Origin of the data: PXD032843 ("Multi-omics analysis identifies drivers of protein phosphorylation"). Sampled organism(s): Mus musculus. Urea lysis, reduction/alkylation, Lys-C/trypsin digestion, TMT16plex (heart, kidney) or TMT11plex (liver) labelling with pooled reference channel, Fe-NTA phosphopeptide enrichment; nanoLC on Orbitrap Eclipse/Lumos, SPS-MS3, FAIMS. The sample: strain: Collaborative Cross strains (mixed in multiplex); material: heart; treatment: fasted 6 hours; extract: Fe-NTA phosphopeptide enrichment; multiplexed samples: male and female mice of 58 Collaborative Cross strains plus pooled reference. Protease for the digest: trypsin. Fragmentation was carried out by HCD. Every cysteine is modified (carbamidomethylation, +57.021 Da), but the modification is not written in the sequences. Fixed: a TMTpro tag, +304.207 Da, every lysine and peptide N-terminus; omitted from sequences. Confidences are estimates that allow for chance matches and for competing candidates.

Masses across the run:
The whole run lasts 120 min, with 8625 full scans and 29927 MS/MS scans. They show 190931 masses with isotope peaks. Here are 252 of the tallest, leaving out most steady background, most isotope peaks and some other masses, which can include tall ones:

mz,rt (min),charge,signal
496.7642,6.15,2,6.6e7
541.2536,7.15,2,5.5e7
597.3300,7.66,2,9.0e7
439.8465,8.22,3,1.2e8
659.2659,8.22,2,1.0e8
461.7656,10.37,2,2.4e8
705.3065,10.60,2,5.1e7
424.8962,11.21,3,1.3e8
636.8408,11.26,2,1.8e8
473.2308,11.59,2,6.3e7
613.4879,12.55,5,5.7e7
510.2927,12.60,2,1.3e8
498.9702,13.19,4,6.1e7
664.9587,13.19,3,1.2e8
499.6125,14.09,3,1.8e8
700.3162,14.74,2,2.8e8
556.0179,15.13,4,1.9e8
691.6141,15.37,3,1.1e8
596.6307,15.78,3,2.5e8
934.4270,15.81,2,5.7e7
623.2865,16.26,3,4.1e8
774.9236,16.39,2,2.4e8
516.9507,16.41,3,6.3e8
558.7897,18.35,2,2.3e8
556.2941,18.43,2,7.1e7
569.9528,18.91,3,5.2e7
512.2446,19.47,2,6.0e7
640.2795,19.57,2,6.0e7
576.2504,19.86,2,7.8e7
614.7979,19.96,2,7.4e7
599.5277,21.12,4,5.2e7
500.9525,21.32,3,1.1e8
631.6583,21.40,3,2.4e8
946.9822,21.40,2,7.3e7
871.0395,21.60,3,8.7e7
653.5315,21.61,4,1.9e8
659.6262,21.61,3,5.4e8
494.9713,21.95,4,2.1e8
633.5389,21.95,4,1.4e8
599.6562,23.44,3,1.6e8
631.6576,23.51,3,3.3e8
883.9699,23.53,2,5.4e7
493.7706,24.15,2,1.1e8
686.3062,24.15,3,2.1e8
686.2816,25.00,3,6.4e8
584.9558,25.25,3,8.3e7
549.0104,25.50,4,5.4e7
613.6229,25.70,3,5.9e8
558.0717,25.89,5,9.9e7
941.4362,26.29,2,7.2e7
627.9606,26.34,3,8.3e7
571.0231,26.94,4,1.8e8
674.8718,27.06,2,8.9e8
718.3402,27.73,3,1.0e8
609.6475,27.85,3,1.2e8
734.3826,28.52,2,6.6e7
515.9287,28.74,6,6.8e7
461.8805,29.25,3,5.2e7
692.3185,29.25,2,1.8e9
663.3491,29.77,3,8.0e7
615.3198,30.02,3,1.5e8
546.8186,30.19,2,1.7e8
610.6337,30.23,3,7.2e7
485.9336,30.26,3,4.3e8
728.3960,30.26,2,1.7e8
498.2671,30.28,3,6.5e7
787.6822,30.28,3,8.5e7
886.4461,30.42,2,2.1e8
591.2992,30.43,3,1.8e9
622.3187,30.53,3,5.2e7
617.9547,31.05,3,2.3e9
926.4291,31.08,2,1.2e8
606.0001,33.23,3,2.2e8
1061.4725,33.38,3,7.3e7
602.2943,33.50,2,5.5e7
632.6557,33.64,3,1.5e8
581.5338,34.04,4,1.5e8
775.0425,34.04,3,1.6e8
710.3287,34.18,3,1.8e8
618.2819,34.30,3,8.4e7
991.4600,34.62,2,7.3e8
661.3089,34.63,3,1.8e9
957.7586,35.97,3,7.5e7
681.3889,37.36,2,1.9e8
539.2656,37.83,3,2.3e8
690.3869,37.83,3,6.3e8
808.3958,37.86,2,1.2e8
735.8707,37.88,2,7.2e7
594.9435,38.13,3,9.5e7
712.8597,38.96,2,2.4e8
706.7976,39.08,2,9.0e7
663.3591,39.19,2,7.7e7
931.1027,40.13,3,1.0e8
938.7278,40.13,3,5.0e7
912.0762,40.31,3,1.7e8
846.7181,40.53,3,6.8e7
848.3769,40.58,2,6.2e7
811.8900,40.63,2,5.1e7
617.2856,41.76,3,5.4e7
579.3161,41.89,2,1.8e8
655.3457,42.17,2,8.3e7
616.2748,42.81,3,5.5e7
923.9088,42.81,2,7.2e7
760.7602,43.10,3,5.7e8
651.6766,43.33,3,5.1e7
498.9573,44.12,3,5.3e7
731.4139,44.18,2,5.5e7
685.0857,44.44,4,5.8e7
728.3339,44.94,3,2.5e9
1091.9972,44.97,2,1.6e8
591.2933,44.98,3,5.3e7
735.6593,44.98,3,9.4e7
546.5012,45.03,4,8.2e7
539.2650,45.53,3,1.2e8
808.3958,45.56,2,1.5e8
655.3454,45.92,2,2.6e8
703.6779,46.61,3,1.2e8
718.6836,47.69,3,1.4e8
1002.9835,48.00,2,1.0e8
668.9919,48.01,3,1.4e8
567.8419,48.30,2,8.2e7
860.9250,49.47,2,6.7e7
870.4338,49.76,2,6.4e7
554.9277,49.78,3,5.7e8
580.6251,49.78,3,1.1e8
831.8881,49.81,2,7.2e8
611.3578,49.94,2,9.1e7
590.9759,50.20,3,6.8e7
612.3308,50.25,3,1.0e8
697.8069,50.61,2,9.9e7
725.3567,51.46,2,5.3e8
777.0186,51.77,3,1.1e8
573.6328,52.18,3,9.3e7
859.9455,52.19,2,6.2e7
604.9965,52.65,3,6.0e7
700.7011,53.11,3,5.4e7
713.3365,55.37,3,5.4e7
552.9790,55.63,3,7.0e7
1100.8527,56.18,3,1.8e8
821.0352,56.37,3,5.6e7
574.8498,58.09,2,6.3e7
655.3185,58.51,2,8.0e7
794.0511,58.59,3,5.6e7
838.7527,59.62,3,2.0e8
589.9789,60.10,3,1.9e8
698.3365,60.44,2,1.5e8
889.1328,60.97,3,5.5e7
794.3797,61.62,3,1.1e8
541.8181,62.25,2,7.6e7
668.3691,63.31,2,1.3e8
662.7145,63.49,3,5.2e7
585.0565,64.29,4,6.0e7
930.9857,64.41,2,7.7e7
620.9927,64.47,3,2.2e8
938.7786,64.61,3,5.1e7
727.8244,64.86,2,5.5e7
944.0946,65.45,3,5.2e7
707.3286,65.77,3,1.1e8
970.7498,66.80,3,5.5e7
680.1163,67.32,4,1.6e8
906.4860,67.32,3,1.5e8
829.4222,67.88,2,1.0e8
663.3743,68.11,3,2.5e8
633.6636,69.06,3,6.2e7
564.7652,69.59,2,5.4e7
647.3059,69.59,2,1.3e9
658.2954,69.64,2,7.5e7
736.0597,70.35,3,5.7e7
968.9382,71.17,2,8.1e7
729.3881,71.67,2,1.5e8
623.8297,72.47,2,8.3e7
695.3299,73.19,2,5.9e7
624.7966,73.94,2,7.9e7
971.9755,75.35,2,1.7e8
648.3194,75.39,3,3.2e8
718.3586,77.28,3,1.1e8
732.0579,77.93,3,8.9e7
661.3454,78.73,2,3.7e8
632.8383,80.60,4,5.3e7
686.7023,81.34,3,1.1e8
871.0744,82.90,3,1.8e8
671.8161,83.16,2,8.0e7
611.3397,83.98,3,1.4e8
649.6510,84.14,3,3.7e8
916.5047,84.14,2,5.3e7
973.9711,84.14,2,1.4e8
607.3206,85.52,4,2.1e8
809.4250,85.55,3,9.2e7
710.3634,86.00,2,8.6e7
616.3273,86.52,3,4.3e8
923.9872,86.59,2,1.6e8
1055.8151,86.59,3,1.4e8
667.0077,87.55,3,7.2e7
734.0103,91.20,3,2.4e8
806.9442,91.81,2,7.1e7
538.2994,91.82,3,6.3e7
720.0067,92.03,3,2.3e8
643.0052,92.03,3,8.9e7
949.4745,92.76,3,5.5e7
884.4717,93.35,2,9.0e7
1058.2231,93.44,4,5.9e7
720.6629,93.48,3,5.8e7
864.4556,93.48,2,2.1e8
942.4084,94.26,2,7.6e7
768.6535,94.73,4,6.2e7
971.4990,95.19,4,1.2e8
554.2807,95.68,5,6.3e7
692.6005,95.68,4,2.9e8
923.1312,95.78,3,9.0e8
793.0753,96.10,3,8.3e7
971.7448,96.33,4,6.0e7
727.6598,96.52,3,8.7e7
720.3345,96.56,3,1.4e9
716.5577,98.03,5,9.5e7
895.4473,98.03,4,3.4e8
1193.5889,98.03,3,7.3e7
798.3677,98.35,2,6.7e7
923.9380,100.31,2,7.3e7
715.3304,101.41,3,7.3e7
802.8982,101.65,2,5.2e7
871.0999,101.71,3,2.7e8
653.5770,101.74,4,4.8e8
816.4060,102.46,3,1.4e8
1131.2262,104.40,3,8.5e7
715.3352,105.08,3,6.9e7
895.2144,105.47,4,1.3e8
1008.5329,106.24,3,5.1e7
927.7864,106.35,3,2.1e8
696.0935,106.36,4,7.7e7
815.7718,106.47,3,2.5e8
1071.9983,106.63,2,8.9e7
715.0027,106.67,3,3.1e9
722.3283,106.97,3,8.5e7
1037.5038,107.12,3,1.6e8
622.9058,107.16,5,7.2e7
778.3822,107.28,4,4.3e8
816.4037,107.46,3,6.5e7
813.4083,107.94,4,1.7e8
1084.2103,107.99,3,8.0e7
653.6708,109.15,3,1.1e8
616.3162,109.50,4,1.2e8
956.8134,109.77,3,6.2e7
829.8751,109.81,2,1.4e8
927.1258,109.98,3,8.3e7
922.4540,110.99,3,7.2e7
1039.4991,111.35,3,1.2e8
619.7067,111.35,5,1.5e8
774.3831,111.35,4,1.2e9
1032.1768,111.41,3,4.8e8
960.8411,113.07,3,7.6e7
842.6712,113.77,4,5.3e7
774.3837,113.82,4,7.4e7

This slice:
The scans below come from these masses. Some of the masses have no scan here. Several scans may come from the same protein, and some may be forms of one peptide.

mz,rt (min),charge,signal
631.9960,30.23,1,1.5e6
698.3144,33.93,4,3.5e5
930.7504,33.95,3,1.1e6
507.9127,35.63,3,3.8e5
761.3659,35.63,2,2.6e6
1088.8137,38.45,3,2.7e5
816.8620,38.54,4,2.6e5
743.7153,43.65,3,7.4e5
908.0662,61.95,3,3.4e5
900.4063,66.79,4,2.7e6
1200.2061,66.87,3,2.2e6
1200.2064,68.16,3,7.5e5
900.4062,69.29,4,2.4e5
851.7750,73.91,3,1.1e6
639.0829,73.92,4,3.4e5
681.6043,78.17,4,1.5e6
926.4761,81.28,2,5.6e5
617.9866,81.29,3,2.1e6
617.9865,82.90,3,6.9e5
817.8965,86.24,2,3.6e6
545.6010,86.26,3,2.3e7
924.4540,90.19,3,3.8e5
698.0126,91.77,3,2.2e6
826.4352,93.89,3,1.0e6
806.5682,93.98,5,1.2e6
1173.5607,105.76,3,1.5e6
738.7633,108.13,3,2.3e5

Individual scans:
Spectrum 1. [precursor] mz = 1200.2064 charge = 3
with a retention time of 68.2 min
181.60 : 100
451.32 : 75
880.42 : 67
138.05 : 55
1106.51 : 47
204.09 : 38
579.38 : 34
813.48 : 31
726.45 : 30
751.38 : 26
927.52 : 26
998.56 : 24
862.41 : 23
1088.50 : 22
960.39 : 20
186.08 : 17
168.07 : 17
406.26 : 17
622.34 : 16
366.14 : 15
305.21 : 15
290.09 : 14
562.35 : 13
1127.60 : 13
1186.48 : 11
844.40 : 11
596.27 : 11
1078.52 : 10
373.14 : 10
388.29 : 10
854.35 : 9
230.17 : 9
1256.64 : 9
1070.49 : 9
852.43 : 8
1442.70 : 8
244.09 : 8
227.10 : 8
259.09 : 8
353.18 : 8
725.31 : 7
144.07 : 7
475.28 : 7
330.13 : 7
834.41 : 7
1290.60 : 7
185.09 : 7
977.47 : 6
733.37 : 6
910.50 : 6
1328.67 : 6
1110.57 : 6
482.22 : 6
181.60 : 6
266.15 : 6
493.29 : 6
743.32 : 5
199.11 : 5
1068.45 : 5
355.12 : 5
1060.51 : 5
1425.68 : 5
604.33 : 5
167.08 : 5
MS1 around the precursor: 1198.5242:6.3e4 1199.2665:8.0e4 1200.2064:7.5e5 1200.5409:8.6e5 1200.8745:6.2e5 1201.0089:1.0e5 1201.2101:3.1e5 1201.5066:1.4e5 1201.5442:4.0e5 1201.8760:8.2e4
Ranked matches:
- TSEEEPEPSVS[+79.9663]ENEEVDAEEANSFQK	fairly confident
- TSEEEPEPS[+79.9663]VSENEEVDAEEANSFQK	doubtful
Source protein: Beta-taxilin (Txlnb, Q8VBT1)
Ion assignments (top candidate): 451.32 y1+, 579.38 y2+, 726.45 y3+, 813.48 y4+, 927.52 y5+, 998.56 y6+, 1127.60 y7+, 1256.64 y8+, 1442.70 y10+, 406.26 b1+, 493.29 b2+, 622.34 b3+, 751.38 b4+, 880.42 b5+, 977.47 b6+, 1106.51 b7+, 1290.60 b9+, 562.35 y2-NH3+, 910.50 y5-NH3+, 1110.57 y7-NH3+, 1425.68 y10-NH3+, 475.28 b2-H2O+, 604.33 b3-H2O+, 733.37 b4-H2O+, 862.41 b5-H2O+, 1088.50 b7-H2O+, 852.43 a5+, 1078.52 a7+, 167.08 PS-H2O internal, 185.09 PS internal, 199.11 EP-CO internal, 227.10 EP internal, 244.09 EN internal, 259.09 EE internal, 330.13 AEE internal, 355.12 ENE-H2O internal, 373.14 ENE internal, 305.21 intact tag

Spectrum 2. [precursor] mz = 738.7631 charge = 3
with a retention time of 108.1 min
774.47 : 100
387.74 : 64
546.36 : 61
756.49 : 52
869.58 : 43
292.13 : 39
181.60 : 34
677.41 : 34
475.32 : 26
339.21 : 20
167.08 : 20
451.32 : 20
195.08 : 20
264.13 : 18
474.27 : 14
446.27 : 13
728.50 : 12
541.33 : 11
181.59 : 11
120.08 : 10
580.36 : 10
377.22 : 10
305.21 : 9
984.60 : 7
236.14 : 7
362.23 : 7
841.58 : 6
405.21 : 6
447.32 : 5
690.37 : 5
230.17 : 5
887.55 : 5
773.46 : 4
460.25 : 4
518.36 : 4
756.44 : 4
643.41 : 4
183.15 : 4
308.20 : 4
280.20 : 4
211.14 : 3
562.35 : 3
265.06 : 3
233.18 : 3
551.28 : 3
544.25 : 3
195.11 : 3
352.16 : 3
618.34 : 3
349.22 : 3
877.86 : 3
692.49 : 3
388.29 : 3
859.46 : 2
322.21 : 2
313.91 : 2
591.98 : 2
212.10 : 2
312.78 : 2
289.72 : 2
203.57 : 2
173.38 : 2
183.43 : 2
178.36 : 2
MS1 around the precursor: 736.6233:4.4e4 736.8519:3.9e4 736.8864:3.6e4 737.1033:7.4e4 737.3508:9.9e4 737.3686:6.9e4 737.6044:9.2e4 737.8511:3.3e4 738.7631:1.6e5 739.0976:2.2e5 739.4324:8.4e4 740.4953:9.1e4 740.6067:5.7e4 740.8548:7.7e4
Ranked matches:
- GLAPLLPS[+79.9663]PPLPPEK	confident
Source protein: AT-rich interactive domain-containing protein 5B (Arid5b, Q8BM75)
Ion assignments: 451.32 y1+, 580.36 y2+, 677.41 y3+, 339.21 y3++, 774.47 y4+, 387.74 y4++, 887.55 y5+, 984.60 y6+, 541.33 y7++, 362.23 b1+, 475.32 b2+, 546.36 b3+, 643.41 b4+, 756.49 b5+, 869.58 b6+, 562.35 y2-H2O+, 447.32 a2+, 518.36 a3+, 728.50 a5+, 841.58 a6+, 183.15 PL-CO internal, 195.11 PP internal, 211.14 PL internal, 265.06 PS[+79.9663] internal, 308.20 PPL internal, 305.21 intact tag

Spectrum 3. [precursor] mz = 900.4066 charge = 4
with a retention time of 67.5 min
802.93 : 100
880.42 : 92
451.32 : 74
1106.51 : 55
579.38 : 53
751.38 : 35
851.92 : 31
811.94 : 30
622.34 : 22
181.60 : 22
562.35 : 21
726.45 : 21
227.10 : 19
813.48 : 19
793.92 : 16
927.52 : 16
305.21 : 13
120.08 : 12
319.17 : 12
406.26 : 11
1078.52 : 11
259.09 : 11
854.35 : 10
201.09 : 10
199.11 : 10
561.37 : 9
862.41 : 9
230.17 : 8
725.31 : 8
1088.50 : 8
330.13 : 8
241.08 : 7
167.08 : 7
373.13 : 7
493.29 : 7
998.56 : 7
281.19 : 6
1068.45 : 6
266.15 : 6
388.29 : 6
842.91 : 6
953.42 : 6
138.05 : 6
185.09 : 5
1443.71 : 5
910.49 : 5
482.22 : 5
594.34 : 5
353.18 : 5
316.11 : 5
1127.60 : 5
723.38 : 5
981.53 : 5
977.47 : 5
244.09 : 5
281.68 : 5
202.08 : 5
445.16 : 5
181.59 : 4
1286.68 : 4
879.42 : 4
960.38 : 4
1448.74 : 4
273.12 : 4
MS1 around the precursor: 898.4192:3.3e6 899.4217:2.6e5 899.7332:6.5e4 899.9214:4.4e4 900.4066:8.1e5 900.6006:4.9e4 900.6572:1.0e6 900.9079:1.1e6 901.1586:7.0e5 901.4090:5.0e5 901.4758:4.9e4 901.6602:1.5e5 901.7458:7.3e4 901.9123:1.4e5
Same neutral mass as scan 1, at another charge. A modification may sit on another residue here, which would move the fragments between the two sites. Recurring here: that scan's b7+, y1+, y2+, y3+, y4+, y5+, y6+ and y7+.
Ranked matches:
- TSEEEPEPS[+79.9663]VSENEEVDAEEANSFQK	tentative
- TSEEEPEPSVS[+79.9663]ENEEVDAEEANSFQK	tentative
Source protein: Beta-taxilin (Txlnb, Q8VBT1)
Ion assignments (top candidate): 451.32 y1+, 579.38 y2+, 726.45 y3+, 813.48 y4+, 927.52 y5+, 998.56 y6+, 1127.60 y7+, 406.26 b1+, 493.29 b2+, 622.34 b3+, 751.38 b4+, 880.42 b5+, 977.47 b6+, 1106.51 b7+, 561.37 y2-H2O+, 562.35 y2-NH3+, 281.68 y2-NH3++, 910.49 y5-NH3+, 981.53 y6-NH3+, 862.41 b5-H2O+, 1088.50 b7-H2O+, 594.34 a3+, 723.38 a4+, 1078.52 a7+, 199.11 EP-CO internal, 201.09 AE internal, 202.08 NS internal, 227.10 EP internal, 241.08 EE-H2O internal, 244.09 EN internal, 259.09 EE internal, 273.12 ANS internal, 316.11 DAE internal, 330.13 AEE internal, 373.13 ENE internal, 445.16 DAEE internal, 120.08 imm(F), 305.21 intact tag

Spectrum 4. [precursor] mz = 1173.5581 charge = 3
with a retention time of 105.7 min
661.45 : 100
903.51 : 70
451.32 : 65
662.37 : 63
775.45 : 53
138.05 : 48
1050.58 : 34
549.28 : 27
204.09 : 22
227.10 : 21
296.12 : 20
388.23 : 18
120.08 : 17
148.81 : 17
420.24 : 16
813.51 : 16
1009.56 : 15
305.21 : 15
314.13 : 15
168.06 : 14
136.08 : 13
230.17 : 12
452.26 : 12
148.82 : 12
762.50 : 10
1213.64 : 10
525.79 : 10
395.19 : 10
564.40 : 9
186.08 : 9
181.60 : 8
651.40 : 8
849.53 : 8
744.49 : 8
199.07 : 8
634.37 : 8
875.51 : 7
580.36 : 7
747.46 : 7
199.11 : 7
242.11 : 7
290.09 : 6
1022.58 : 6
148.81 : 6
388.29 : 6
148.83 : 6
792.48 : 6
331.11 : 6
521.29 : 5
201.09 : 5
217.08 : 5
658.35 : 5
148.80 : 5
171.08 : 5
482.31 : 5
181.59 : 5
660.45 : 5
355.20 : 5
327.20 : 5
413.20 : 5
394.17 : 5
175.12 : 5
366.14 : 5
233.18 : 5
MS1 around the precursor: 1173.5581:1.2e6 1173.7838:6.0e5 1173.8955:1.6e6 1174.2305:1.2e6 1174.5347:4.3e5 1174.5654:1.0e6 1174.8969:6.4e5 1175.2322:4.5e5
Ranked matches:
- DELLQFYTSAAEESEPES[+79.9663]VCSTPLK	doubtful
- DELLQFYTS[+79.9663]AAEESEPESVCSTPLK	doubtful
- DELLQFYT[+79.9663]SAAEESEPESVCSTPLK	doubtful
- DELLQFYTSAAEES[+79.9663]EPESVCSTPLK	doubtful
Source protein: Trafficking kinesin-binding protein 1 (Trak1, Q6PD31)
Ion assignments (top candidate): 451.32 y1+, 564.40 y2+, 661.45 y3+, 762.50 y4+, 849.53 y5+, 1009.56 y6+, 420.24 b1+, 549.28 b2+, 662.37 b3+, 775.45 b4+, 903.51 b5+, 1050.58 b6+, 1213.64 b7+, 744.49 y4-H2O+, 521.29 a2+, 634.37 a3+, 747.46 a4+, 875.51 a5+, 1022.58 a6+, 199.07 ES-H2O internal, 199.11 TP internal, 201.09 AE internal, 217.08 ES internal, 227.10 EP internal, 296.12 SEP-H2O internal, 314.13 SEP internal, 120.08 imm(F), 136.08 imm(Y), 305.21 intact tag

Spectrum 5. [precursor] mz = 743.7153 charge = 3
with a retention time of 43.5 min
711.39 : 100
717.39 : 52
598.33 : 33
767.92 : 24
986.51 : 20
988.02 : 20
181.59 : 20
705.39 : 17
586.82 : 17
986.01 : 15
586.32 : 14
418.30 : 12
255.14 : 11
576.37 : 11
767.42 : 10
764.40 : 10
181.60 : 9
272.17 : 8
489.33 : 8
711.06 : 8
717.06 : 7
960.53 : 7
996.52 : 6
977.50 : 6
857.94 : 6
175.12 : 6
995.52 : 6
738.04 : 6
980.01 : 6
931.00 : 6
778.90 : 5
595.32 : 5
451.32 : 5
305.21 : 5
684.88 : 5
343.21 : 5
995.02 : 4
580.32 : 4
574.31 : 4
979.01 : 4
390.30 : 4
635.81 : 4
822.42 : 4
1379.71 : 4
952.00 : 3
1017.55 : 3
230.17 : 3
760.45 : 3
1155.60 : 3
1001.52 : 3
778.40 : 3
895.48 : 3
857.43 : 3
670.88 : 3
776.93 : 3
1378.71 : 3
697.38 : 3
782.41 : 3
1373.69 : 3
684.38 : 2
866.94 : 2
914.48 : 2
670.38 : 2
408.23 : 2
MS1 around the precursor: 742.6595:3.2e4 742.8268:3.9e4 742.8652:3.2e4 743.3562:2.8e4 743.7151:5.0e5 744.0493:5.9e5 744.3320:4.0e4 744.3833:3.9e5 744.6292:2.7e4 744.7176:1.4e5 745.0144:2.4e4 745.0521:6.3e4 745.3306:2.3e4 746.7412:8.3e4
Ranked matches:
- LASPSAEGPPRPS[+79.9663]PGTAPR	confident
Source protein: Target of Myb1 membrane trafficking protein (Tom1, O88746)
Ion assignments: 175.12 y1+, 272.17 y2+, 343.21 y3+, 598.33 y6+, 418.30 b1+, 489.33 b2+, 576.37 b3+, 760.45 b5+, 960.53 b7+, 1017.55 b8+, 684.38 b11++, 255.14 y2-NH3+, 580.32 y6-H2O+, 764.40 y8-H3PO4+, 586.32 y12-H3PO4++, 778.40 y16-H3PO4++, 857.43 y18-H3PO4++, 767.42 b13-H3PO4++, 390.30 a1+, 711.06 prec-H3PO4+++, 738.04 prec-NH3+++, 408.23 GPPR internal, 305.21 intact tag, 586.82 y12-H3PO4++ M+1, 778.90 y16-H3PO4++ M+1, 857.94 y18-H3PO4++ M+1

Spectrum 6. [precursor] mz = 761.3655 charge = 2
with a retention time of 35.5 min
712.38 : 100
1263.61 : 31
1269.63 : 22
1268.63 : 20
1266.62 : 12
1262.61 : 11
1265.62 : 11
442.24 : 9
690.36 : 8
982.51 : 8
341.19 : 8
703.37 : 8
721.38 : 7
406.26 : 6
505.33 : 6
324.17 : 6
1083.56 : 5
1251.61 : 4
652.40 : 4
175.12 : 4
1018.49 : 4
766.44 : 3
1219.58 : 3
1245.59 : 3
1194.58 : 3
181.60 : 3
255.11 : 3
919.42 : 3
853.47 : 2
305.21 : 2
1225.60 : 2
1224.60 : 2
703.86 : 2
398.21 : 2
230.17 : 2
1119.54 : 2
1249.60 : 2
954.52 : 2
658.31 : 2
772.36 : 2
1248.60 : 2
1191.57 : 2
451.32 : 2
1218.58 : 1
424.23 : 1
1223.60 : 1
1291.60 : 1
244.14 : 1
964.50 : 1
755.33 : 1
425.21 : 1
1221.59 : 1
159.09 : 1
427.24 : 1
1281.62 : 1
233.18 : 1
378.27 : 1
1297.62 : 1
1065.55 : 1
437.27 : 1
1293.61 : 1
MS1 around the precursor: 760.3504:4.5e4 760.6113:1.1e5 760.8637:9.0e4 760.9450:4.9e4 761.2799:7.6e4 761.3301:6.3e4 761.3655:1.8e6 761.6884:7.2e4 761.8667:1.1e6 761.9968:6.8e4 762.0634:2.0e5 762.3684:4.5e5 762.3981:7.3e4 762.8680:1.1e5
Ranked matches:
- TVFNSETPS[+79.9663]R	confident
Source protein: Target of Myb1 membrane trafficking protein (Tom1, O88746)
Ion assignments: 175.12 y1+, 406.26 b1+, 505.33 b2+, 652.40 b3+, 766.44 b4+, 853.47 b5+, 982.51 b6+, 1083.56 b7+, 244.14 y2-H3PO4+, 341.19 y3-H3PO4+, 442.24 y4-H3PO4+, 658.31 y6-H3PO4+, 772.36 y7-H3PO4+, 919.42 y8-H3PO4+, 1018.49 y9-H3PO4+, 964.50 b6-H2O+, 1065.55 b7-H2O+, 378.27 a1+, 954.52 a6+, 712.38 prec-H3PO4++, 305.21 intact tag

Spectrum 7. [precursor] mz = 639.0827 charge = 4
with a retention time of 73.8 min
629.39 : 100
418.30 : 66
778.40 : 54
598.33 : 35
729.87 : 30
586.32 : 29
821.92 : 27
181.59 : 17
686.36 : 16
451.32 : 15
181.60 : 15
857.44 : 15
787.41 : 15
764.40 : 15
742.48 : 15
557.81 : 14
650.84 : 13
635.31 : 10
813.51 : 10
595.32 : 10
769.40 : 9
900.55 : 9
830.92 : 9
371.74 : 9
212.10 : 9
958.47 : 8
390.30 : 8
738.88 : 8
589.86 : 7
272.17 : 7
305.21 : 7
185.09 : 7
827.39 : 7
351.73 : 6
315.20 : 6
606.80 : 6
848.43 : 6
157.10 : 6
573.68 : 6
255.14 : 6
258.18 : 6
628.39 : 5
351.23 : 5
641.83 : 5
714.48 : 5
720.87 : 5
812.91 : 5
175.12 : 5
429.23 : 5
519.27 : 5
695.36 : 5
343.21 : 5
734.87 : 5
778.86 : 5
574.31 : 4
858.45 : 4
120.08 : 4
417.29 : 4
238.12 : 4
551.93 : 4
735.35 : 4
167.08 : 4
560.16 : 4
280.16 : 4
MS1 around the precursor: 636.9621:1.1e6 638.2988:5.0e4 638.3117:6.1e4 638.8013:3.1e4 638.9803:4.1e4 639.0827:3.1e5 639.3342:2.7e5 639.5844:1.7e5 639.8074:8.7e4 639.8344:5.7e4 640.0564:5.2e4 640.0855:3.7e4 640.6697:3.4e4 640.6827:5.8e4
Relative to scan 5, the neutral mass is about 324.18 Da heavier. Recurring here: scan 5's b1+, y1+, y2+, y3+ and y6+. Moved by the same mass: scan 5's b2+ to 813.51 (b5+ here), b3+ to 900.55 (b6+ here).
Ranked matches:
- LPNLASPSAEGPPRPS[+79.9663]PGTAPR	confident
Source protein: Target of Myb1 membrane trafficking protein (Tom1, O88746)
Ion assignments: 175.12 y1+, 272.17 y2+, 343.21 y3+, 598.33 y6+, 606.80 y11++, 635.31 y12++, 735.35 y14++, 778.86 y15++, 827.39 y16++, 551.93 y16+++, 418.30 b1+, 629.39 b3+, 742.48 b4+, 813.51 b5+, 900.55 b6+, 255.14 y2-NH3+, 764.40 y8-H3PO4+, 557.81 y11-H3PO4++, 586.32 y12-H3PO4++, 650.84 y13-H3PO4++, 686.36 y14-H3PO4++, 729.87 y15-H3PO4++, 778.40 y16-H3PO4++, 821.92 y17-H3PO4++, 857.44 y18-H3PO4++, 390.30 a1+, 714.48 a4+, 157.10 SP-CO internal, 167.08 SP-H2O internal, 185.09 SP internal, 212.10 PN internal, 305.21 intact tag

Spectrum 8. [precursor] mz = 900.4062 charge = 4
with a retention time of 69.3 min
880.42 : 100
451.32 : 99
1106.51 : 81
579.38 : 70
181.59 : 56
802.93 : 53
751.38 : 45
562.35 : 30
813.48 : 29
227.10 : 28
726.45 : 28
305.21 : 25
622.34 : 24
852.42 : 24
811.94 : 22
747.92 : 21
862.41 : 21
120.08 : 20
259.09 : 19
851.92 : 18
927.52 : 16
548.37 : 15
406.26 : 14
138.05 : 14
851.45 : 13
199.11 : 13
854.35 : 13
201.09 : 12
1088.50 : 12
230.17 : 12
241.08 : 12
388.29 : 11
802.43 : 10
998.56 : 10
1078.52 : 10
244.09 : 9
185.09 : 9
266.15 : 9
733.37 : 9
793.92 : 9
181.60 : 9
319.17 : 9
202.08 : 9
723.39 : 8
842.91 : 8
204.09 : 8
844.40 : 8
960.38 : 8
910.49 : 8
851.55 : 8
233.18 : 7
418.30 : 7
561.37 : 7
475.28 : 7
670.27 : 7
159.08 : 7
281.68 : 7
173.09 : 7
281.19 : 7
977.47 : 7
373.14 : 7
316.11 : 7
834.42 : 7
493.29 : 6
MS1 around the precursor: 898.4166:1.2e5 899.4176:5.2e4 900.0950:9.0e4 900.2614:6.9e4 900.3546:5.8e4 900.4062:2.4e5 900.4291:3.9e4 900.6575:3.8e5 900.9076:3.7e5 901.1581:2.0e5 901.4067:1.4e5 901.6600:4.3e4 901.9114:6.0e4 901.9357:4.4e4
The same neutral mass as scan 1, at another charge. A modification may sit on another residue here, which would move the fragments between the two sites. The peaks in common include that scan's b6+, b7+, y1+, y2+, y3+, y4+, y5+ and y6+.
Ranked matches:
- TSEEEPEPS[+79.9663]VSENEEVDAEEANSFQK	tentative
- TSEEEPEPSVS[+79.9663]ENEEVDAEEANSFQK	tentative
Source protein: Beta-taxilin (Txlnb, Q8VBT1)
Ion assignments (top candidate): 451.32 y1+, 579.38 y2+, 726.45 y3+, 813.48 y4+, 927.52 y5+, 998.56 y6+, 406.26 b1+, 493.29 b2+, 622.34 b3+, 751.38 b4+, 880.42 b5+, 977.47 b6+, 1106.51 b7+, 561.37 y2-H2O+, 562.35 y2-NH3+, 281.68 y2-NH3++, 910.49 y5-NH3+, 475.28 b2-H2O+, 733.37 b4-H2O+, 862.41 b5-H2O+, 1088.50 b7-H2O+, 723.39 a4+, 852.42 a5+, 1078.52 a7+, 173.09 AE-CO internal, 199.11 EP-CO internal, 201.09 AE internal, 202.08 NS internal, 227.10 EP internal, 241.08 EE-H2O internal, 244.09 EN internal, 259.09 EE internal, 316.11 DAE internal, 373.14 ENE internal, 120.08 imm(F), 305.21 intact tag

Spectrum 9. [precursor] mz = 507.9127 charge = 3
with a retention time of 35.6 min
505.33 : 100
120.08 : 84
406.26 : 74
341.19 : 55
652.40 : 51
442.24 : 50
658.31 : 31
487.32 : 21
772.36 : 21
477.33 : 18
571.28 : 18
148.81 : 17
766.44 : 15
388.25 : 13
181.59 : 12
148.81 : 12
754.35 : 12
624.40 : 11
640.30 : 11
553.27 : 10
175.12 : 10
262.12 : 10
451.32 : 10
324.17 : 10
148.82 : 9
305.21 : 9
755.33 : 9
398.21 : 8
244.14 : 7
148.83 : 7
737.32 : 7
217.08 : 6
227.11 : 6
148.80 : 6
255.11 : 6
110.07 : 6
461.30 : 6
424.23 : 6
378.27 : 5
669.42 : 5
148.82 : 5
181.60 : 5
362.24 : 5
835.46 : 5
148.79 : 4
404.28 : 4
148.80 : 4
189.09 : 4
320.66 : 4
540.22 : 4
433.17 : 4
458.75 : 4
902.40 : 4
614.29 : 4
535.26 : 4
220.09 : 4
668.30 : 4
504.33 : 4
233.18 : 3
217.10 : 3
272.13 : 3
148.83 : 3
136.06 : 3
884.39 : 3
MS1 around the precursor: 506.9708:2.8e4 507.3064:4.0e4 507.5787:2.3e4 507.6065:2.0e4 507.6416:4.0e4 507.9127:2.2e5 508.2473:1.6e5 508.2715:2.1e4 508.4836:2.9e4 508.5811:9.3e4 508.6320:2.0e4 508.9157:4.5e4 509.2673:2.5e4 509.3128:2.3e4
The same neutral mass as scan 6, at another charge and at about the same time. Recurring here: scan 6's b1+, b2+, b3+, b4+ and y1+.
Ranked matches:
- TVFNSETPS[+79.9663]R	confident
Source protein: Target of Myb1 membrane trafficking protein (Tom1, O88746)
Ion assignments: 175.12 y1+, 220.09 y3++, 540.22 y4+, 406.26 b1+, 505.33 b2+, 652.40 b3+, 766.44 b4+, 244.14 y2-H3PO4+, 341.19 y3-H3PO4+, 442.24 y4-H3PO4+, 571.28 y5-H3PO4+, 658.31 y6-H3PO4+, 772.36 y7-H3PO4+, 487.32 b2-H2O+, 835.46 b5-H2O+, 378.27 a1+, 477.33 a2+, 624.40 a3+, 189.09 SE-CO internal, 217.08 SE internal, 262.12 FN internal, 120.08 imm(F), 305.21 intact tag

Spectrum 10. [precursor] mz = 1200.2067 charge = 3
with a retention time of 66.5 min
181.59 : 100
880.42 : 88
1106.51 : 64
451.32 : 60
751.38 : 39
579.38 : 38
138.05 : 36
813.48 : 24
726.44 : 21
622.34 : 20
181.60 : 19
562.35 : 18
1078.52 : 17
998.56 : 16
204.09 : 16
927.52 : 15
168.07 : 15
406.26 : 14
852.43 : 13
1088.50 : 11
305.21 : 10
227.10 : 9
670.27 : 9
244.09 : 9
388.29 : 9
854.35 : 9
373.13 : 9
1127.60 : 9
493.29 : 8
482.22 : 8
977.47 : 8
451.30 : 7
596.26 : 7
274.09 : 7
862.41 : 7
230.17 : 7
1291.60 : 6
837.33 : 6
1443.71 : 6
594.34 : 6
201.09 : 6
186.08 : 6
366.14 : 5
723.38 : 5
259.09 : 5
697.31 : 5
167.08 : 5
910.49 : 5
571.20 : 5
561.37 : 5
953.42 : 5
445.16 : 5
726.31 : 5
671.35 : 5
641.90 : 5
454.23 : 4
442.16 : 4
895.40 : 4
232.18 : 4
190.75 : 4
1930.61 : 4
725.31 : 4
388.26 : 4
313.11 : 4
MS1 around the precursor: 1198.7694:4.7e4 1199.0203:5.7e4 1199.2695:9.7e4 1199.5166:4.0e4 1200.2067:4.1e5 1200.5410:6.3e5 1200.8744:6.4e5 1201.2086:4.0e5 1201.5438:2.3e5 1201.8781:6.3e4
Same precursor as scan 1, but 2 min earlier. A modification may sit on another residue here, which would move the fragments between the two sites. Shared peaks include that scan's b7+, y1+, y2+, y3+, y4+, y5+, y6+ and y7+.
Ranked matches:
- TSEEEPEPS[+79.9663]VSENEEVDAEEANSFQK	tentative
- TSEEEPEPSVS[+79.9663]ENEEVDAEEANSFQK	tentative
Source protein: Beta-taxilin (Txlnb, Q8VBT1)
Ion assignments (top candidate): 451.32 y1+, 579.38 y2+, 726.44 y3+, 813.48 y4+, 927.52 y5+, 998.56 y6+, 1127.60 y7+, 406.26 b1+, 493.29 b2+, 622.34 b3+, 751.38 b4+, 880.42 b5+, 977.47 b6+, 1106.51 b7+, 561.37 y2-H2O+, 562.35 y2-NH3+, 910.49 y5-NH3+, 862.41 b5-H2O+, 1088.50 b7-H2O+, 594.34 a3+, 723.38 a4+, 852.43 a5+, 1078.52 a7+, 201.09 AE internal, 227.10 EP internal, 244.09 EN internal, 259.09 EE internal, 373.13 ENE internal, 445.16 DAEE internal, 305.21 intact tag

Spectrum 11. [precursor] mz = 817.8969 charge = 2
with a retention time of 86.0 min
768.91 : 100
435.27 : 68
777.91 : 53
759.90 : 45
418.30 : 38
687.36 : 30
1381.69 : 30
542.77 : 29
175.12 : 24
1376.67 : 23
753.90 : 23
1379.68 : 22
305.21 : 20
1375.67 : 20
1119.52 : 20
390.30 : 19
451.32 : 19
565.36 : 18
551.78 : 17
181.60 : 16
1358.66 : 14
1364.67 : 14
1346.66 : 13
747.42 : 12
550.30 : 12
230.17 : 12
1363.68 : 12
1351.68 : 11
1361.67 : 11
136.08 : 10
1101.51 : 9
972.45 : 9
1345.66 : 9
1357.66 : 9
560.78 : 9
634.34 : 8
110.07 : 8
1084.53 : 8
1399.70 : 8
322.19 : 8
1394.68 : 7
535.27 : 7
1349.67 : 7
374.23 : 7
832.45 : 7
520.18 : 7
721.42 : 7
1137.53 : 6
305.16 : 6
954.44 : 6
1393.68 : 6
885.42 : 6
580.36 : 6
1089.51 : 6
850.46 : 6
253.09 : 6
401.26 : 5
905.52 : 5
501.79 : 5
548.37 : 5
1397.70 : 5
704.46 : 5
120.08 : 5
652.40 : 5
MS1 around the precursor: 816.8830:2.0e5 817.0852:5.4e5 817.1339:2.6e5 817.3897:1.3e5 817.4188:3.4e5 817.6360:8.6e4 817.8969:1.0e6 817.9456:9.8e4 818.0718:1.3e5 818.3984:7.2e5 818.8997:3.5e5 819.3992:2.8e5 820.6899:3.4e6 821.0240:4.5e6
Ranked matches:
- IFSS[+79.9663]EHDIFR	confident
Source protein: Long-chain specific acyl-CoA dehydrogenase, mitochondrial (Acadl, P51174)
Ion assignments: 175.12 y1+, 322.19 y2+, 435.27 y3+, 550.30 y4+, 687.36 y5+, 418.30 b1+, 565.36 b2+, 652.40 b3+, 305.16 y2-NH3+, 885.42 y7-H3PO4+, 972.45 y8-H3PO4+, 1119.52 y9-H3PO4+, 721.42 b4-H3PO4+, 850.46 b5-H3PO4+, 551.78 b7-H3PO4++, 390.30 a1+, 768.91 prec-H3PO4++, 253.09 HD internal, 110.07 imm(H), 120.08 imm(F), 305.21 intact tag

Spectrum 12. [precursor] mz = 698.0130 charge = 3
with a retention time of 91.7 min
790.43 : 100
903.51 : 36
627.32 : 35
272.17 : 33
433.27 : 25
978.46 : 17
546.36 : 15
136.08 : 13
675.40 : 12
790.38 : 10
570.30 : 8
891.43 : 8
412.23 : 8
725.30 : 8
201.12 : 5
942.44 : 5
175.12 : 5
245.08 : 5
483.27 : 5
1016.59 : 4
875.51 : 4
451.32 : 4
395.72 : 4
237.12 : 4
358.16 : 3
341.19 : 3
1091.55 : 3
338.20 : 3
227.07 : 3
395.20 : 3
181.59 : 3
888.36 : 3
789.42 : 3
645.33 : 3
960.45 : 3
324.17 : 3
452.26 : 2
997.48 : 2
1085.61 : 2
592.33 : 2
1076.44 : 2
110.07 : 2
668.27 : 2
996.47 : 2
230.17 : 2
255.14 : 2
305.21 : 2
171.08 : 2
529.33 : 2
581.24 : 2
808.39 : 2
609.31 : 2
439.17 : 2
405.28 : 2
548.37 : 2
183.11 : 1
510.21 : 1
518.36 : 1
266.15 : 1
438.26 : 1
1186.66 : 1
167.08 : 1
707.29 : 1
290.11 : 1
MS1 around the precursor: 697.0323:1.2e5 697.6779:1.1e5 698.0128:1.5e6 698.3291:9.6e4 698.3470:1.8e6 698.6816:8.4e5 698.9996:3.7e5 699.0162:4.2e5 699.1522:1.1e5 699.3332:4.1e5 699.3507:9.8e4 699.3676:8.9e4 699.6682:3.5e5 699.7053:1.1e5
Ranked matches:
- QLEDIISTYGSAAS[+79.9663]PR	confident
Source protein: Beta-taxilin (Txlnb, Q8VBT1)
Ion assignments: 175.12 y1+, 272.17 y2+, 439.17 y3+, 510.21 y4+, 581.24 y5+, 668.27 y6+, 725.30 y7+, 888.36 y8+, 1076.44 y10+, 433.27 b1+, 546.36 b2+, 675.40 b3+, 790.43 b4+, 903.51 b5+, 1016.59 b6+, 255.14 y2-NH3+, 341.19 y3-H3PO4+, 412.23 y4-H3PO4+, 483.27 y5-H3PO4+, 570.30 y6-H3PO4+, 627.32 y7-H3PO4+, 707.29 y7-H2O+, 790.38 y8-H3PO4+, 891.43 y9-H3PO4+, 978.46 y10-H3PO4+, 1091.55 y11-H3PO4+, 529.33 b2-NH3+, 1085.61 b7-H2O+, 1186.66 b8-H2O+, 405.28 a1+, 518.36 a2+, 875.51 a5+, 183.11 IS-H2O internal, 201.12 IS internal, 227.07 ED-H2O internal, 245.08 ED internal, 358.16 LED internal, 136.08 imm(Y), 305.21 intact tag

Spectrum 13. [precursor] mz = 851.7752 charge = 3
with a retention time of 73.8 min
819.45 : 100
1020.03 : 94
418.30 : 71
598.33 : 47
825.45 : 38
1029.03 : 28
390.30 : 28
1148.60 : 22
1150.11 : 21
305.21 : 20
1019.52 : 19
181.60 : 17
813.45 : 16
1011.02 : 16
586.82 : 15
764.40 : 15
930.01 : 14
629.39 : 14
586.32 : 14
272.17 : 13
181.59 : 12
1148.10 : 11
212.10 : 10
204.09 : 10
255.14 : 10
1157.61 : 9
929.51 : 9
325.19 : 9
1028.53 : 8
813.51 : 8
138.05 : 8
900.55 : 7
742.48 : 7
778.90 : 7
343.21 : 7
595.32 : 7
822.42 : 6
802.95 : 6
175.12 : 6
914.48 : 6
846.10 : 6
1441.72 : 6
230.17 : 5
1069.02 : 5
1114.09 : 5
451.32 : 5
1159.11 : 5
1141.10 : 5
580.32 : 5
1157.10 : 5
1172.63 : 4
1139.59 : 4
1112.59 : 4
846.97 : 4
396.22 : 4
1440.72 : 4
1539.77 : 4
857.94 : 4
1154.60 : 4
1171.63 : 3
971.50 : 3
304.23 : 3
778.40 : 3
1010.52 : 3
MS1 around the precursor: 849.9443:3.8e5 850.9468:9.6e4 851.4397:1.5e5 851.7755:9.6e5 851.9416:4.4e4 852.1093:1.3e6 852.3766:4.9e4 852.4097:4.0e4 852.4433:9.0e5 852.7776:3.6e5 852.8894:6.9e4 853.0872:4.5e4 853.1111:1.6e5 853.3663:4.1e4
Same neutral mass as scan 7, at another charge and at about the same time. Recurring here: scan 7's b3+, b4+, b5+, b6+, y1+, y2+, y3+ and y6+.
Ranked matches:
- LPNLASPSAEGPPRPS[+79.9663]PGTAPR	confident
Source protein: Target of Myb1 membrane trafficking protein (Tom1, O88746)
Ion assignments: 175.12 y1+, 272.17 y2+, 343.21 y3+, 598.33 y6+, 418.30 b1+, 629.39 b3+, 742.48 b4+, 813.51 b5+, 900.55 b6+, 255.14 y2-NH3+, 580.32 y6-H2O+, 764.40 y8-H3PO4+, 1171.63 y12-H3PO4+, 586.32 y12-H3PO4++, 778.40 y16-H3PO4++, 1019.52 y21-H3PO4++, 929.51 b16-H3PO4++, 390.30 a1+, 846.10 prec-NH3+++, 325.19 PNL internal, 396.22 PNLA internal, 305.21 intact tag, 586.82 y12-H3PO4++ M+1, 930.01 b16-H3PO4++ M+1, 1172.63 y12-H3PO4+ M+1

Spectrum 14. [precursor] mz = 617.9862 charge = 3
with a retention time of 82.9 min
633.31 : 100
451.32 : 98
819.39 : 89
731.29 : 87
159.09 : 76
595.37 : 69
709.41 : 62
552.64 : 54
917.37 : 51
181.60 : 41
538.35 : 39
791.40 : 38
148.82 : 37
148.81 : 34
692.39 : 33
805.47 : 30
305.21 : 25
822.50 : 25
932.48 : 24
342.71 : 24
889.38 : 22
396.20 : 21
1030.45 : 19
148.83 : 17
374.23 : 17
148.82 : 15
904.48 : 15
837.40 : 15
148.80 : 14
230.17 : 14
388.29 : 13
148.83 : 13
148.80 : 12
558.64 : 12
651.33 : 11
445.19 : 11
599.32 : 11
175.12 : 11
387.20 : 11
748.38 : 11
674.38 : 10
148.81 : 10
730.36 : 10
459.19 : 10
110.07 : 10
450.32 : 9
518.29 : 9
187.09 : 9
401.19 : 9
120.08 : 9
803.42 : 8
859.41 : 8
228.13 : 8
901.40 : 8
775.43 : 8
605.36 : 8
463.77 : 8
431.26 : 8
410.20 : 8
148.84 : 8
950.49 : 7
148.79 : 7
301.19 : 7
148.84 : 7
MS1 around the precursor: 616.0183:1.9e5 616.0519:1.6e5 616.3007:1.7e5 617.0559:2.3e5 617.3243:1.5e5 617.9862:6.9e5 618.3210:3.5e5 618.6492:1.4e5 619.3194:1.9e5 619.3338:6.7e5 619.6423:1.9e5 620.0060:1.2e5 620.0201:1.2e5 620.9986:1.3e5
Ranked matches:
- S[+79.9663]GSDWILNGSK	leaning
- SGS[+79.9663]DWILNGSK	doubtful
Source protein: Long-chain specific acyl-CoA dehydrogenase, mitochondrial (Acadl, P51174)
Ion assignments (top candidate): 451.32 y1+, 538.35 y2+, 595.37 y3+, 709.41 y4+, 822.50 y5+, 731.29 b4+, 917.37 b5+, 1030.45 b6+, 692.39 y4-NH3+, 805.47 y5-NH3+, 431.26 b2-H3PO4+, 518.29 b3-H3PO4+, 633.31 b4-H3PO4+, 819.39 b5-H3PO4+, 932.48 b6-H3PO4+, 889.38 a5+, 228.13 LN internal, 159.09 imm(W), 305.21 intact tag

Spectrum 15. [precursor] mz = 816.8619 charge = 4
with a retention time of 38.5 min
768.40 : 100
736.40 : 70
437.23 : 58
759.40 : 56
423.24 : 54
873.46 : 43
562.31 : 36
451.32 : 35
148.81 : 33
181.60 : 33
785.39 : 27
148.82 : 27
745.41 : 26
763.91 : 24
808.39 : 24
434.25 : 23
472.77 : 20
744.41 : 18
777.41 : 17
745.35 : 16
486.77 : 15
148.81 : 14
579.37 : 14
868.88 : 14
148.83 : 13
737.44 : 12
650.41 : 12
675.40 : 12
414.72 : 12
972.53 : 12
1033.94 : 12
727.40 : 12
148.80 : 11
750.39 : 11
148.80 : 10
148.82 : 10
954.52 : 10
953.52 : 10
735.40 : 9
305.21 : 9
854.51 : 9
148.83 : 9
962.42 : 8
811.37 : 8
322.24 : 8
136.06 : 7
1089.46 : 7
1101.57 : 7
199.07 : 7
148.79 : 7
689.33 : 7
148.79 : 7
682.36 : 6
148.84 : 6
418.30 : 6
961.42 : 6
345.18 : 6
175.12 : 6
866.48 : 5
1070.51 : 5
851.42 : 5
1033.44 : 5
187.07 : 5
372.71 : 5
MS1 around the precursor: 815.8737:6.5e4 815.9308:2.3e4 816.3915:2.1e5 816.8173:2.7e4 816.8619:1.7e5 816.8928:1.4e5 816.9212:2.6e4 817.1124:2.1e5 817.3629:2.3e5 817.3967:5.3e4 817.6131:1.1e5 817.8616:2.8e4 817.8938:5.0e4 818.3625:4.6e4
Ranked matches:
- EQLS[+79.9663]EVEGSGEDDQGDDHSESAQK	confident
Source protein: Ubiquitin carboxyl-terminal hydrolase 4 (Usp4, P35123)
Ion assignments: 451.32 y1+, 579.37 y2+, 650.41 y3+, 737.44 y4+, 866.48 y5+, 953.52 y6+, 689.33 y10++, 961.42 y15++, 1033.44 y17++, 434.25 b1+, 562.31 b2+, 675.40 b3+, 1070.51 b6+, 1089.46 y18-NH3++, 744.41 b4-H3PO4+, 873.46 b5-H3PO4+, 972.53 b6-H3PO4+, 1101.57 b7-H3PO4+, 305.21 intact tag, 954.52 y6+ M+1, 1033.94 y17++ M+1

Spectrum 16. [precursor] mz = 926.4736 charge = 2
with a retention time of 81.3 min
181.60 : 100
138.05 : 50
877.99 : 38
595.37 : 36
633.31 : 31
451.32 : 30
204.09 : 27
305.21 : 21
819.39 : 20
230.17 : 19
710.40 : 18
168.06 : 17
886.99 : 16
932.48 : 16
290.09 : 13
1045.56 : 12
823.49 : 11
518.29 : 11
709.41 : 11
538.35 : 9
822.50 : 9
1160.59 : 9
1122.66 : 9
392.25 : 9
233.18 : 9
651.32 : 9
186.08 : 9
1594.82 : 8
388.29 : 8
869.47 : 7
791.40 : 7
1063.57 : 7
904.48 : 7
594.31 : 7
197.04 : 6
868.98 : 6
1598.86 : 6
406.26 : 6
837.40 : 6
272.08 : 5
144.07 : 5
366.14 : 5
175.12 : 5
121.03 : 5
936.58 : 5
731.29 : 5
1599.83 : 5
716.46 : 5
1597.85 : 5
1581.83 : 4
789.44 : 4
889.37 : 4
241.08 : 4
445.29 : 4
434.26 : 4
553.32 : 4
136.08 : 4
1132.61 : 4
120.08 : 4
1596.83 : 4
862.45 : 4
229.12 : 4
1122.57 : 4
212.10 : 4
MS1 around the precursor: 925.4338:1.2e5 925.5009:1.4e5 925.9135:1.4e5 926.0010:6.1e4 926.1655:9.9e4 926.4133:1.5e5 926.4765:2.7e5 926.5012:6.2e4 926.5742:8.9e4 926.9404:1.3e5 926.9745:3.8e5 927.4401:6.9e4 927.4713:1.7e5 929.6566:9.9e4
Ranked matches:
- SGS[+79.9663]DWILNGSK	confident
Source protein: Long-chain specific acyl-CoA dehydrogenase, mitochondrial (Acadl, P51174)
Ion assignments: 451.32 y1+, 538.35 y2+, 595.37 y3+, 709.41 y4+, 822.50 y5+, 392.25 b1+, 731.29 b4+, 518.29 b3-H3PO4+, 633.31 b4-H3PO4+, 819.39 b5-H3PO4+, 932.48 b6-H3PO4+, 1045.56 b7-H3PO4+, 305.21 intact tag

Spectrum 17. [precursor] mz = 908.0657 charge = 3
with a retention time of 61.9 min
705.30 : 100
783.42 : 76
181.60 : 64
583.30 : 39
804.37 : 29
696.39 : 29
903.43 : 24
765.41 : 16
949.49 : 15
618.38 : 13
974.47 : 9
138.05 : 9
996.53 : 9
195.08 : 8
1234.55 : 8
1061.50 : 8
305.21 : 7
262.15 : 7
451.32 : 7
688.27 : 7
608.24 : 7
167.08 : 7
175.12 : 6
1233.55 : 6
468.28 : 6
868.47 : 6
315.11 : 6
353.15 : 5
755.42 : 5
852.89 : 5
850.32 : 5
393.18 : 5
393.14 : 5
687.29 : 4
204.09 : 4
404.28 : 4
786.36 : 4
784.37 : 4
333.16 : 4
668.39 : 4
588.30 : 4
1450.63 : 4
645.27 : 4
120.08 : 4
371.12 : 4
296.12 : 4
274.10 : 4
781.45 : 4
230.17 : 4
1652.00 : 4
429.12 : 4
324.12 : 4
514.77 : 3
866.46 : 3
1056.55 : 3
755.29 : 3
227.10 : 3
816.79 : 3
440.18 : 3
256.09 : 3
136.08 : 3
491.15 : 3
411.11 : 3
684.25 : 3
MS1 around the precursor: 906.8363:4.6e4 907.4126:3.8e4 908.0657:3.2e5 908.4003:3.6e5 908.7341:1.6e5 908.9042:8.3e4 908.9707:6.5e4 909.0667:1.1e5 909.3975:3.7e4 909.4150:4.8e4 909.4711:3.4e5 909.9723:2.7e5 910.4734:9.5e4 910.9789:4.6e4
Ranked matches:
- YDISPS[+79.9663]PESEGDSAVVPGCESR	fairly confident
Source protein: Beta-taxilin (Txlnb, Q8VBT1)
Ion assignments: 175.12 y1+, 262.15 y2+, 608.24 y5+, 705.30 y6+, 353.15 y6++, 804.37 y7+, 903.43 y8+, 974.47 y9+, 1061.50 y10+, 1233.55 y12+, 468.28 b1+, 583.30 b2+, 696.39 b3+, 783.42 b4+, 687.29 y6-H2O+, 688.27 y6-NH3+, 786.36 y7-H2O+, 765.41 b4-H2O+, 949.49 b6-H3PO4+, 668.39 a3+, 755.42 a4+, 227.10 PE internal, 256.09 SEG-H2O internal, 274.10 SEG internal, 315.11 PGC internal, 491.15 PS[+79.9663]PE internal, 136.08 imm(Y), 305.21 intact tag, 1234.55 y12+ M+1

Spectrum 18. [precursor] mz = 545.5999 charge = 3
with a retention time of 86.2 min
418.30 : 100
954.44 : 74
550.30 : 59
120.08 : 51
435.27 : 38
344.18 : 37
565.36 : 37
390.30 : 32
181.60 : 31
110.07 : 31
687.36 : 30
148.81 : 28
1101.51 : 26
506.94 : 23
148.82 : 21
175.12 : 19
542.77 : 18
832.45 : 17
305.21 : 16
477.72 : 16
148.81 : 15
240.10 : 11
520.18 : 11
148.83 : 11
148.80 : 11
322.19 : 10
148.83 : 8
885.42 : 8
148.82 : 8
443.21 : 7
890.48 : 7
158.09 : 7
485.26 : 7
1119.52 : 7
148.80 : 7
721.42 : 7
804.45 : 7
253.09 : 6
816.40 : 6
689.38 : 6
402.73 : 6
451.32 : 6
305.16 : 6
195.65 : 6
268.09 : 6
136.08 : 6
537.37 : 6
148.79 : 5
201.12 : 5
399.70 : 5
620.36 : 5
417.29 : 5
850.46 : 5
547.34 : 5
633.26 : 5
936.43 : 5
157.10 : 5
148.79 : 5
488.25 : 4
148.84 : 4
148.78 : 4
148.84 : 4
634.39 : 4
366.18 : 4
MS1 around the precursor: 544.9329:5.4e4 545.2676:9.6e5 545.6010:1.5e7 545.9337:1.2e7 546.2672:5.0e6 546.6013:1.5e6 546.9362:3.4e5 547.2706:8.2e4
Same neutral mass as scan 11, in a different charge state and at about the same time. Recurring here: scan 11's b1+, b2+, y1+, y2+, y3+, y4+ and y5+.
Ranked matches:
- IFSS[+79.9663]EHDIFR	fairly confident
Source protein: Long-chain specific acyl-CoA dehydrogenase, mitochondrial (Acadl, P51174)
Ion assignments: 175.12 y1+, 322.19 y2+, 435.27 y3+, 550.30 y4+, 687.36 y5+, 344.18 y5++, 816.40 y6+, 418.30 b1+, 565.36 b2+, 158.09 y1-NH3+, 305.16 y2-NH3+, 399.70 y6-H2O++, 885.42 y7-H3PO4+, 443.21 y7-H3PO4++, 1119.52 y9-H3PO4+, 634.39 b3-H2O+, 721.42 b4-H3PO4+, 850.46 b5-H3PO4+, 390.30 a1+, 537.37 a2+, 253.09 HD internal, 366.18 HDI internal, 110.07 imm(H), 120.08 imm(F), 305.21 intact tag

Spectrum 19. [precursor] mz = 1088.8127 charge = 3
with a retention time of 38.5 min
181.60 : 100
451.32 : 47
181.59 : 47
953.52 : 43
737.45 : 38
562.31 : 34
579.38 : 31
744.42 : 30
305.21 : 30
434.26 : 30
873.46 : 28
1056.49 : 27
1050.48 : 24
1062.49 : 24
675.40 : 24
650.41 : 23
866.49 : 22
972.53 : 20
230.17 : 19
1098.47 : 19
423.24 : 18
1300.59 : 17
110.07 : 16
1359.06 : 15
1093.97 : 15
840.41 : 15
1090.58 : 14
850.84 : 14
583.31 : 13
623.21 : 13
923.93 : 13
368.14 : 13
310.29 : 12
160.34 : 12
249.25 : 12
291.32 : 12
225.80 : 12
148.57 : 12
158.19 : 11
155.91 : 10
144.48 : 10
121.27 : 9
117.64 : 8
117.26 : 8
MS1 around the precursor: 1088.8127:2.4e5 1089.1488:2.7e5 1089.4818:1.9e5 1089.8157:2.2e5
Same neutral mass as scan 15, in a different charge state and at about the same time. The peaks in common include scan 15's b2+, b3+, y1+, y2+, y3+, y4+, y5+ and y6+.
Ranked matches:
- EQLS[+79.9663]EVEGSGEDDQGDDHSESAQK	confident
Source protein: Ubiquitin carboxyl-terminal hydrolase 4 (Usp4, P35123)
Ion assignments: 451.32 y1+, 579.38 y2+, 650.41 y3+, 737.45 y4+, 866.49 y5+, 953.52 y6+, 1090.58 y7+, 434.26 b1+, 562.31 b2+, 675.40 b3+, 744.42 b4-H3PO4+, 873.46 b5-H3PO4+, 972.53 b6-H3PO4+, 110.07 imm(H), 305.21 intact tag

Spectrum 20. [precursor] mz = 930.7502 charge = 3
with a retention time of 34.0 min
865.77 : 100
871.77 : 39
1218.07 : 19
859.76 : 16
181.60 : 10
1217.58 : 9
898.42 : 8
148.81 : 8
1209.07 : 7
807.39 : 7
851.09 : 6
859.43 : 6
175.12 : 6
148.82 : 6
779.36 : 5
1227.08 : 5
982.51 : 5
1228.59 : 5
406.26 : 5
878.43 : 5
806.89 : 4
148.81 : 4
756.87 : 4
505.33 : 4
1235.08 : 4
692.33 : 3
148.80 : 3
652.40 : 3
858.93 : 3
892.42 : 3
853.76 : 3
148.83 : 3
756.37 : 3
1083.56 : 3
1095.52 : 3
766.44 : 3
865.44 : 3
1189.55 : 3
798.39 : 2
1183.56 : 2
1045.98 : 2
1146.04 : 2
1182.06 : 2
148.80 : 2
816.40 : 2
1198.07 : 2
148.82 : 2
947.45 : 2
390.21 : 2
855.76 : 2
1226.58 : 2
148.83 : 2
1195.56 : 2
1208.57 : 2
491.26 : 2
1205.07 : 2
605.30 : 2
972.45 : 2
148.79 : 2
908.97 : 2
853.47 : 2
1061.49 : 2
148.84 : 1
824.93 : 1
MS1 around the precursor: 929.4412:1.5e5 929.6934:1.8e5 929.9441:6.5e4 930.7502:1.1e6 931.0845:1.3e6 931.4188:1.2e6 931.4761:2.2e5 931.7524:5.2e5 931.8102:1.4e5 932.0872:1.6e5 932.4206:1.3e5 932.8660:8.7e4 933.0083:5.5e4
Compared with scan 6, this peptide measures about 1268.51 Da heavier. Recurring here: that scan's b1+, b2+, b3+, b4+, b5+, b6+, b7+ and y1+.
Ranked matches:
- TVFNSETPS[+79.9663]RQNS[+79.9663]VSSNTSQR	fairly confident
- TVFNSET[+79.9663]PSRQNS[+79.9663]VSSNTSQR	doubtful
Source protein: Target of Myb1 membrane trafficking protein (Tom1, O88746)
Ion assignments (top candidate): 175.12 y1+, 390.21 y3+, 491.26 y4+, 605.30 y5+, 692.33 y6+, 779.36 y7+, 878.43 y8+, 406.26 b1+, 505.33 b2+, 652.40 b3+, 766.44 b4+, 853.47 b5+, 982.51 b6+, 1083.56 b7+, 947.45 y9-H3PO4+, 1061.49 y10-H3PO4+, 1189.55 y11-H3PO4+

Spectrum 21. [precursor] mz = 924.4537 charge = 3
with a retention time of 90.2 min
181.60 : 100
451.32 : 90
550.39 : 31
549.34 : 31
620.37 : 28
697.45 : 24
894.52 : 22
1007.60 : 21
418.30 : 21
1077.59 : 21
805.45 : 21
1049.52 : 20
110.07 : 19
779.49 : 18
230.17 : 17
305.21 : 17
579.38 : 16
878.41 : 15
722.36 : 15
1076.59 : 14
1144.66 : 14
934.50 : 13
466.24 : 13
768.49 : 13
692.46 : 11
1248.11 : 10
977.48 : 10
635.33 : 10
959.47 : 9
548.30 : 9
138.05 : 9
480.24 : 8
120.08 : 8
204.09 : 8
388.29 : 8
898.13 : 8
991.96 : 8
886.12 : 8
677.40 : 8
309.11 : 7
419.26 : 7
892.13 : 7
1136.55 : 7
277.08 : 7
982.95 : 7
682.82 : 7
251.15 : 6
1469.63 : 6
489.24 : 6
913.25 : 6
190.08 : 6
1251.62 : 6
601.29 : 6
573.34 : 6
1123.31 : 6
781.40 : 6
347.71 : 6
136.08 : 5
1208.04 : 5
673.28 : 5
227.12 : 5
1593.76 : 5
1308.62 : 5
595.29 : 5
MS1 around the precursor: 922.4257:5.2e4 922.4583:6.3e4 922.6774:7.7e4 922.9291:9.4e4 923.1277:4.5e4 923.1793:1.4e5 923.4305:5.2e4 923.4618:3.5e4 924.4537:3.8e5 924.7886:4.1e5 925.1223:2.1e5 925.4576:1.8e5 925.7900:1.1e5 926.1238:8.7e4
Ranked matches:
- NESSSS[+79.9663]VQNYFHLDSLQK	tentative
- NESSS[+79.9663]SVQNYFHLDSLQK	doubtful
Source protein: Trafficking kinesin-binding protein 1 (Trak1, Q6PD31)
Ion assignments (top candidate): 451.32 y1+, 579.38 y2+, 692.46 y3+, 779.49 y4+, 894.52 y5+, 1007.60 y6+, 1144.66 y7+, 419.26 b1+, 548.30 b2+, 635.33 b3+, 722.36 b4+, 878.41 b6-H3PO4+, 977.48 b7-H3PO4+, 110.07 imm(H), 120.08 imm(F), 136.08 imm(Y), 305.21 intact tag

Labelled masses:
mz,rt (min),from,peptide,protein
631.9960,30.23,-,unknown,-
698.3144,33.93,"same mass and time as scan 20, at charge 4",TVFNSETPS[+79.9663]RQNS[+79.9663]VSSNTSQR (site uncertain),Tom1
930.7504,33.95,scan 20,TVFNSETPS[+79.9663]RQNS[+79.9663]VSSNTSQR (site uncertain),Tom1
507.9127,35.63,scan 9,TVFNSETPS[+79.9663]R,Tom1
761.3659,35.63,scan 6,TVFNSETPS[+79.9663]R,Tom1
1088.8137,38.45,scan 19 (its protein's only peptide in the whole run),EQLS[+79.9663]EVEGSGEDDQGDDHSESAQK,Usp4 (rests on one peptide)
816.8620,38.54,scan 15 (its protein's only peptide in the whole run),EQLS[+79.9663]EVEGSGEDDQGDDHSESAQK,Usp4 (rests on one peptide)
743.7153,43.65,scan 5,LASPSAEGPPRPS[+79.9663]PGTAPR,Tom1
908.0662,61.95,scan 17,YDISPS[+79.9663]PESEGDSAVVPGCESR,Txlnb
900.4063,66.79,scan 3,TSEEEPEPS[+79.9663]VSENEEVDAEEANSFQK (site uncertain),Txlnb
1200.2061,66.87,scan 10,TSEEEPEPS[+79.9663]VSENEEVDAEEANSFQK (site uncertain),Txlnb
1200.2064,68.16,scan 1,TSEEEPEPSVS[+79.9663]ENEEVDAEEANSFQK (site uncertain),Txlnb
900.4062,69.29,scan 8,TSEEEPEPS[+79.9663]VSENEEVDAEEANSFQK (site uncertain),Txlnb
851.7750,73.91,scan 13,LPNLASPSAEGPPRPS[+79.9663]PGTAPR,Tom1
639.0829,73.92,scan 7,LPNLASPSAEGPPRPS[+79.9663]PGTAPR,Tom1
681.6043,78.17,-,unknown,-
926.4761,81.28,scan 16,SGS[+79.9663]DWILNGSK,Acadl
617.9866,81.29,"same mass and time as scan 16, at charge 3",SGS[+79.9663]DWILNGSK,Acadl
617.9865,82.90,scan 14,S[+79.9663]GSDWILNGSK (site uncertain),Acadl
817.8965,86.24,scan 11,IFSS[+79.9663]EHDIFR,Acadl
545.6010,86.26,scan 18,IFSS[+79.9663]EHDIFR,Acadl
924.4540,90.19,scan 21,NESSSS[+79.9663]VQNYFHLDSLQK (site uncertain),Trak1
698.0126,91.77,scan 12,QLEDIISTYGSAAS[+79.9663]PR,Txlnb
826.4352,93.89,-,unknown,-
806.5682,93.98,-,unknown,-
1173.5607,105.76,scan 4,DELLQFYTSAAEESEPES[+79.9663]VCSTPLK (site uncertain),Trak1
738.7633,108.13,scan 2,GLAPLLPS[+79.9663]PPLPPEK,Arid5b

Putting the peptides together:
- Scans 1, 3, 8, 10, 12 and 17: 3 peptides of Beta-taxilin (Txlnb, Q8VBT1). These scans cover residues 65-80, 476-501 and 634-655 of its 685 residues.
- Scans 4 and 21: 2 peptides of Trafficking kinesin-binding protein 1 (Trak1, Q6PD31). These scans cover residues 171-195 and 197-214 of its 939 residues.
- Scans 5, 6, 7, 9, 13 and 20: 4 peptides of Target of Myb1 membrane trafficking protein (Tom1, O88746). These scans cover residues 168-188 and 457-478 of its 492 residues.
- Scans 11, 14, 16 and 18: 2 peptides of Long-chain specific acyl-CoA dehydrogenase, mitochondrial (Acadl, P51174). These scans cover residues 52-61 and 191-201 of its 430 residues.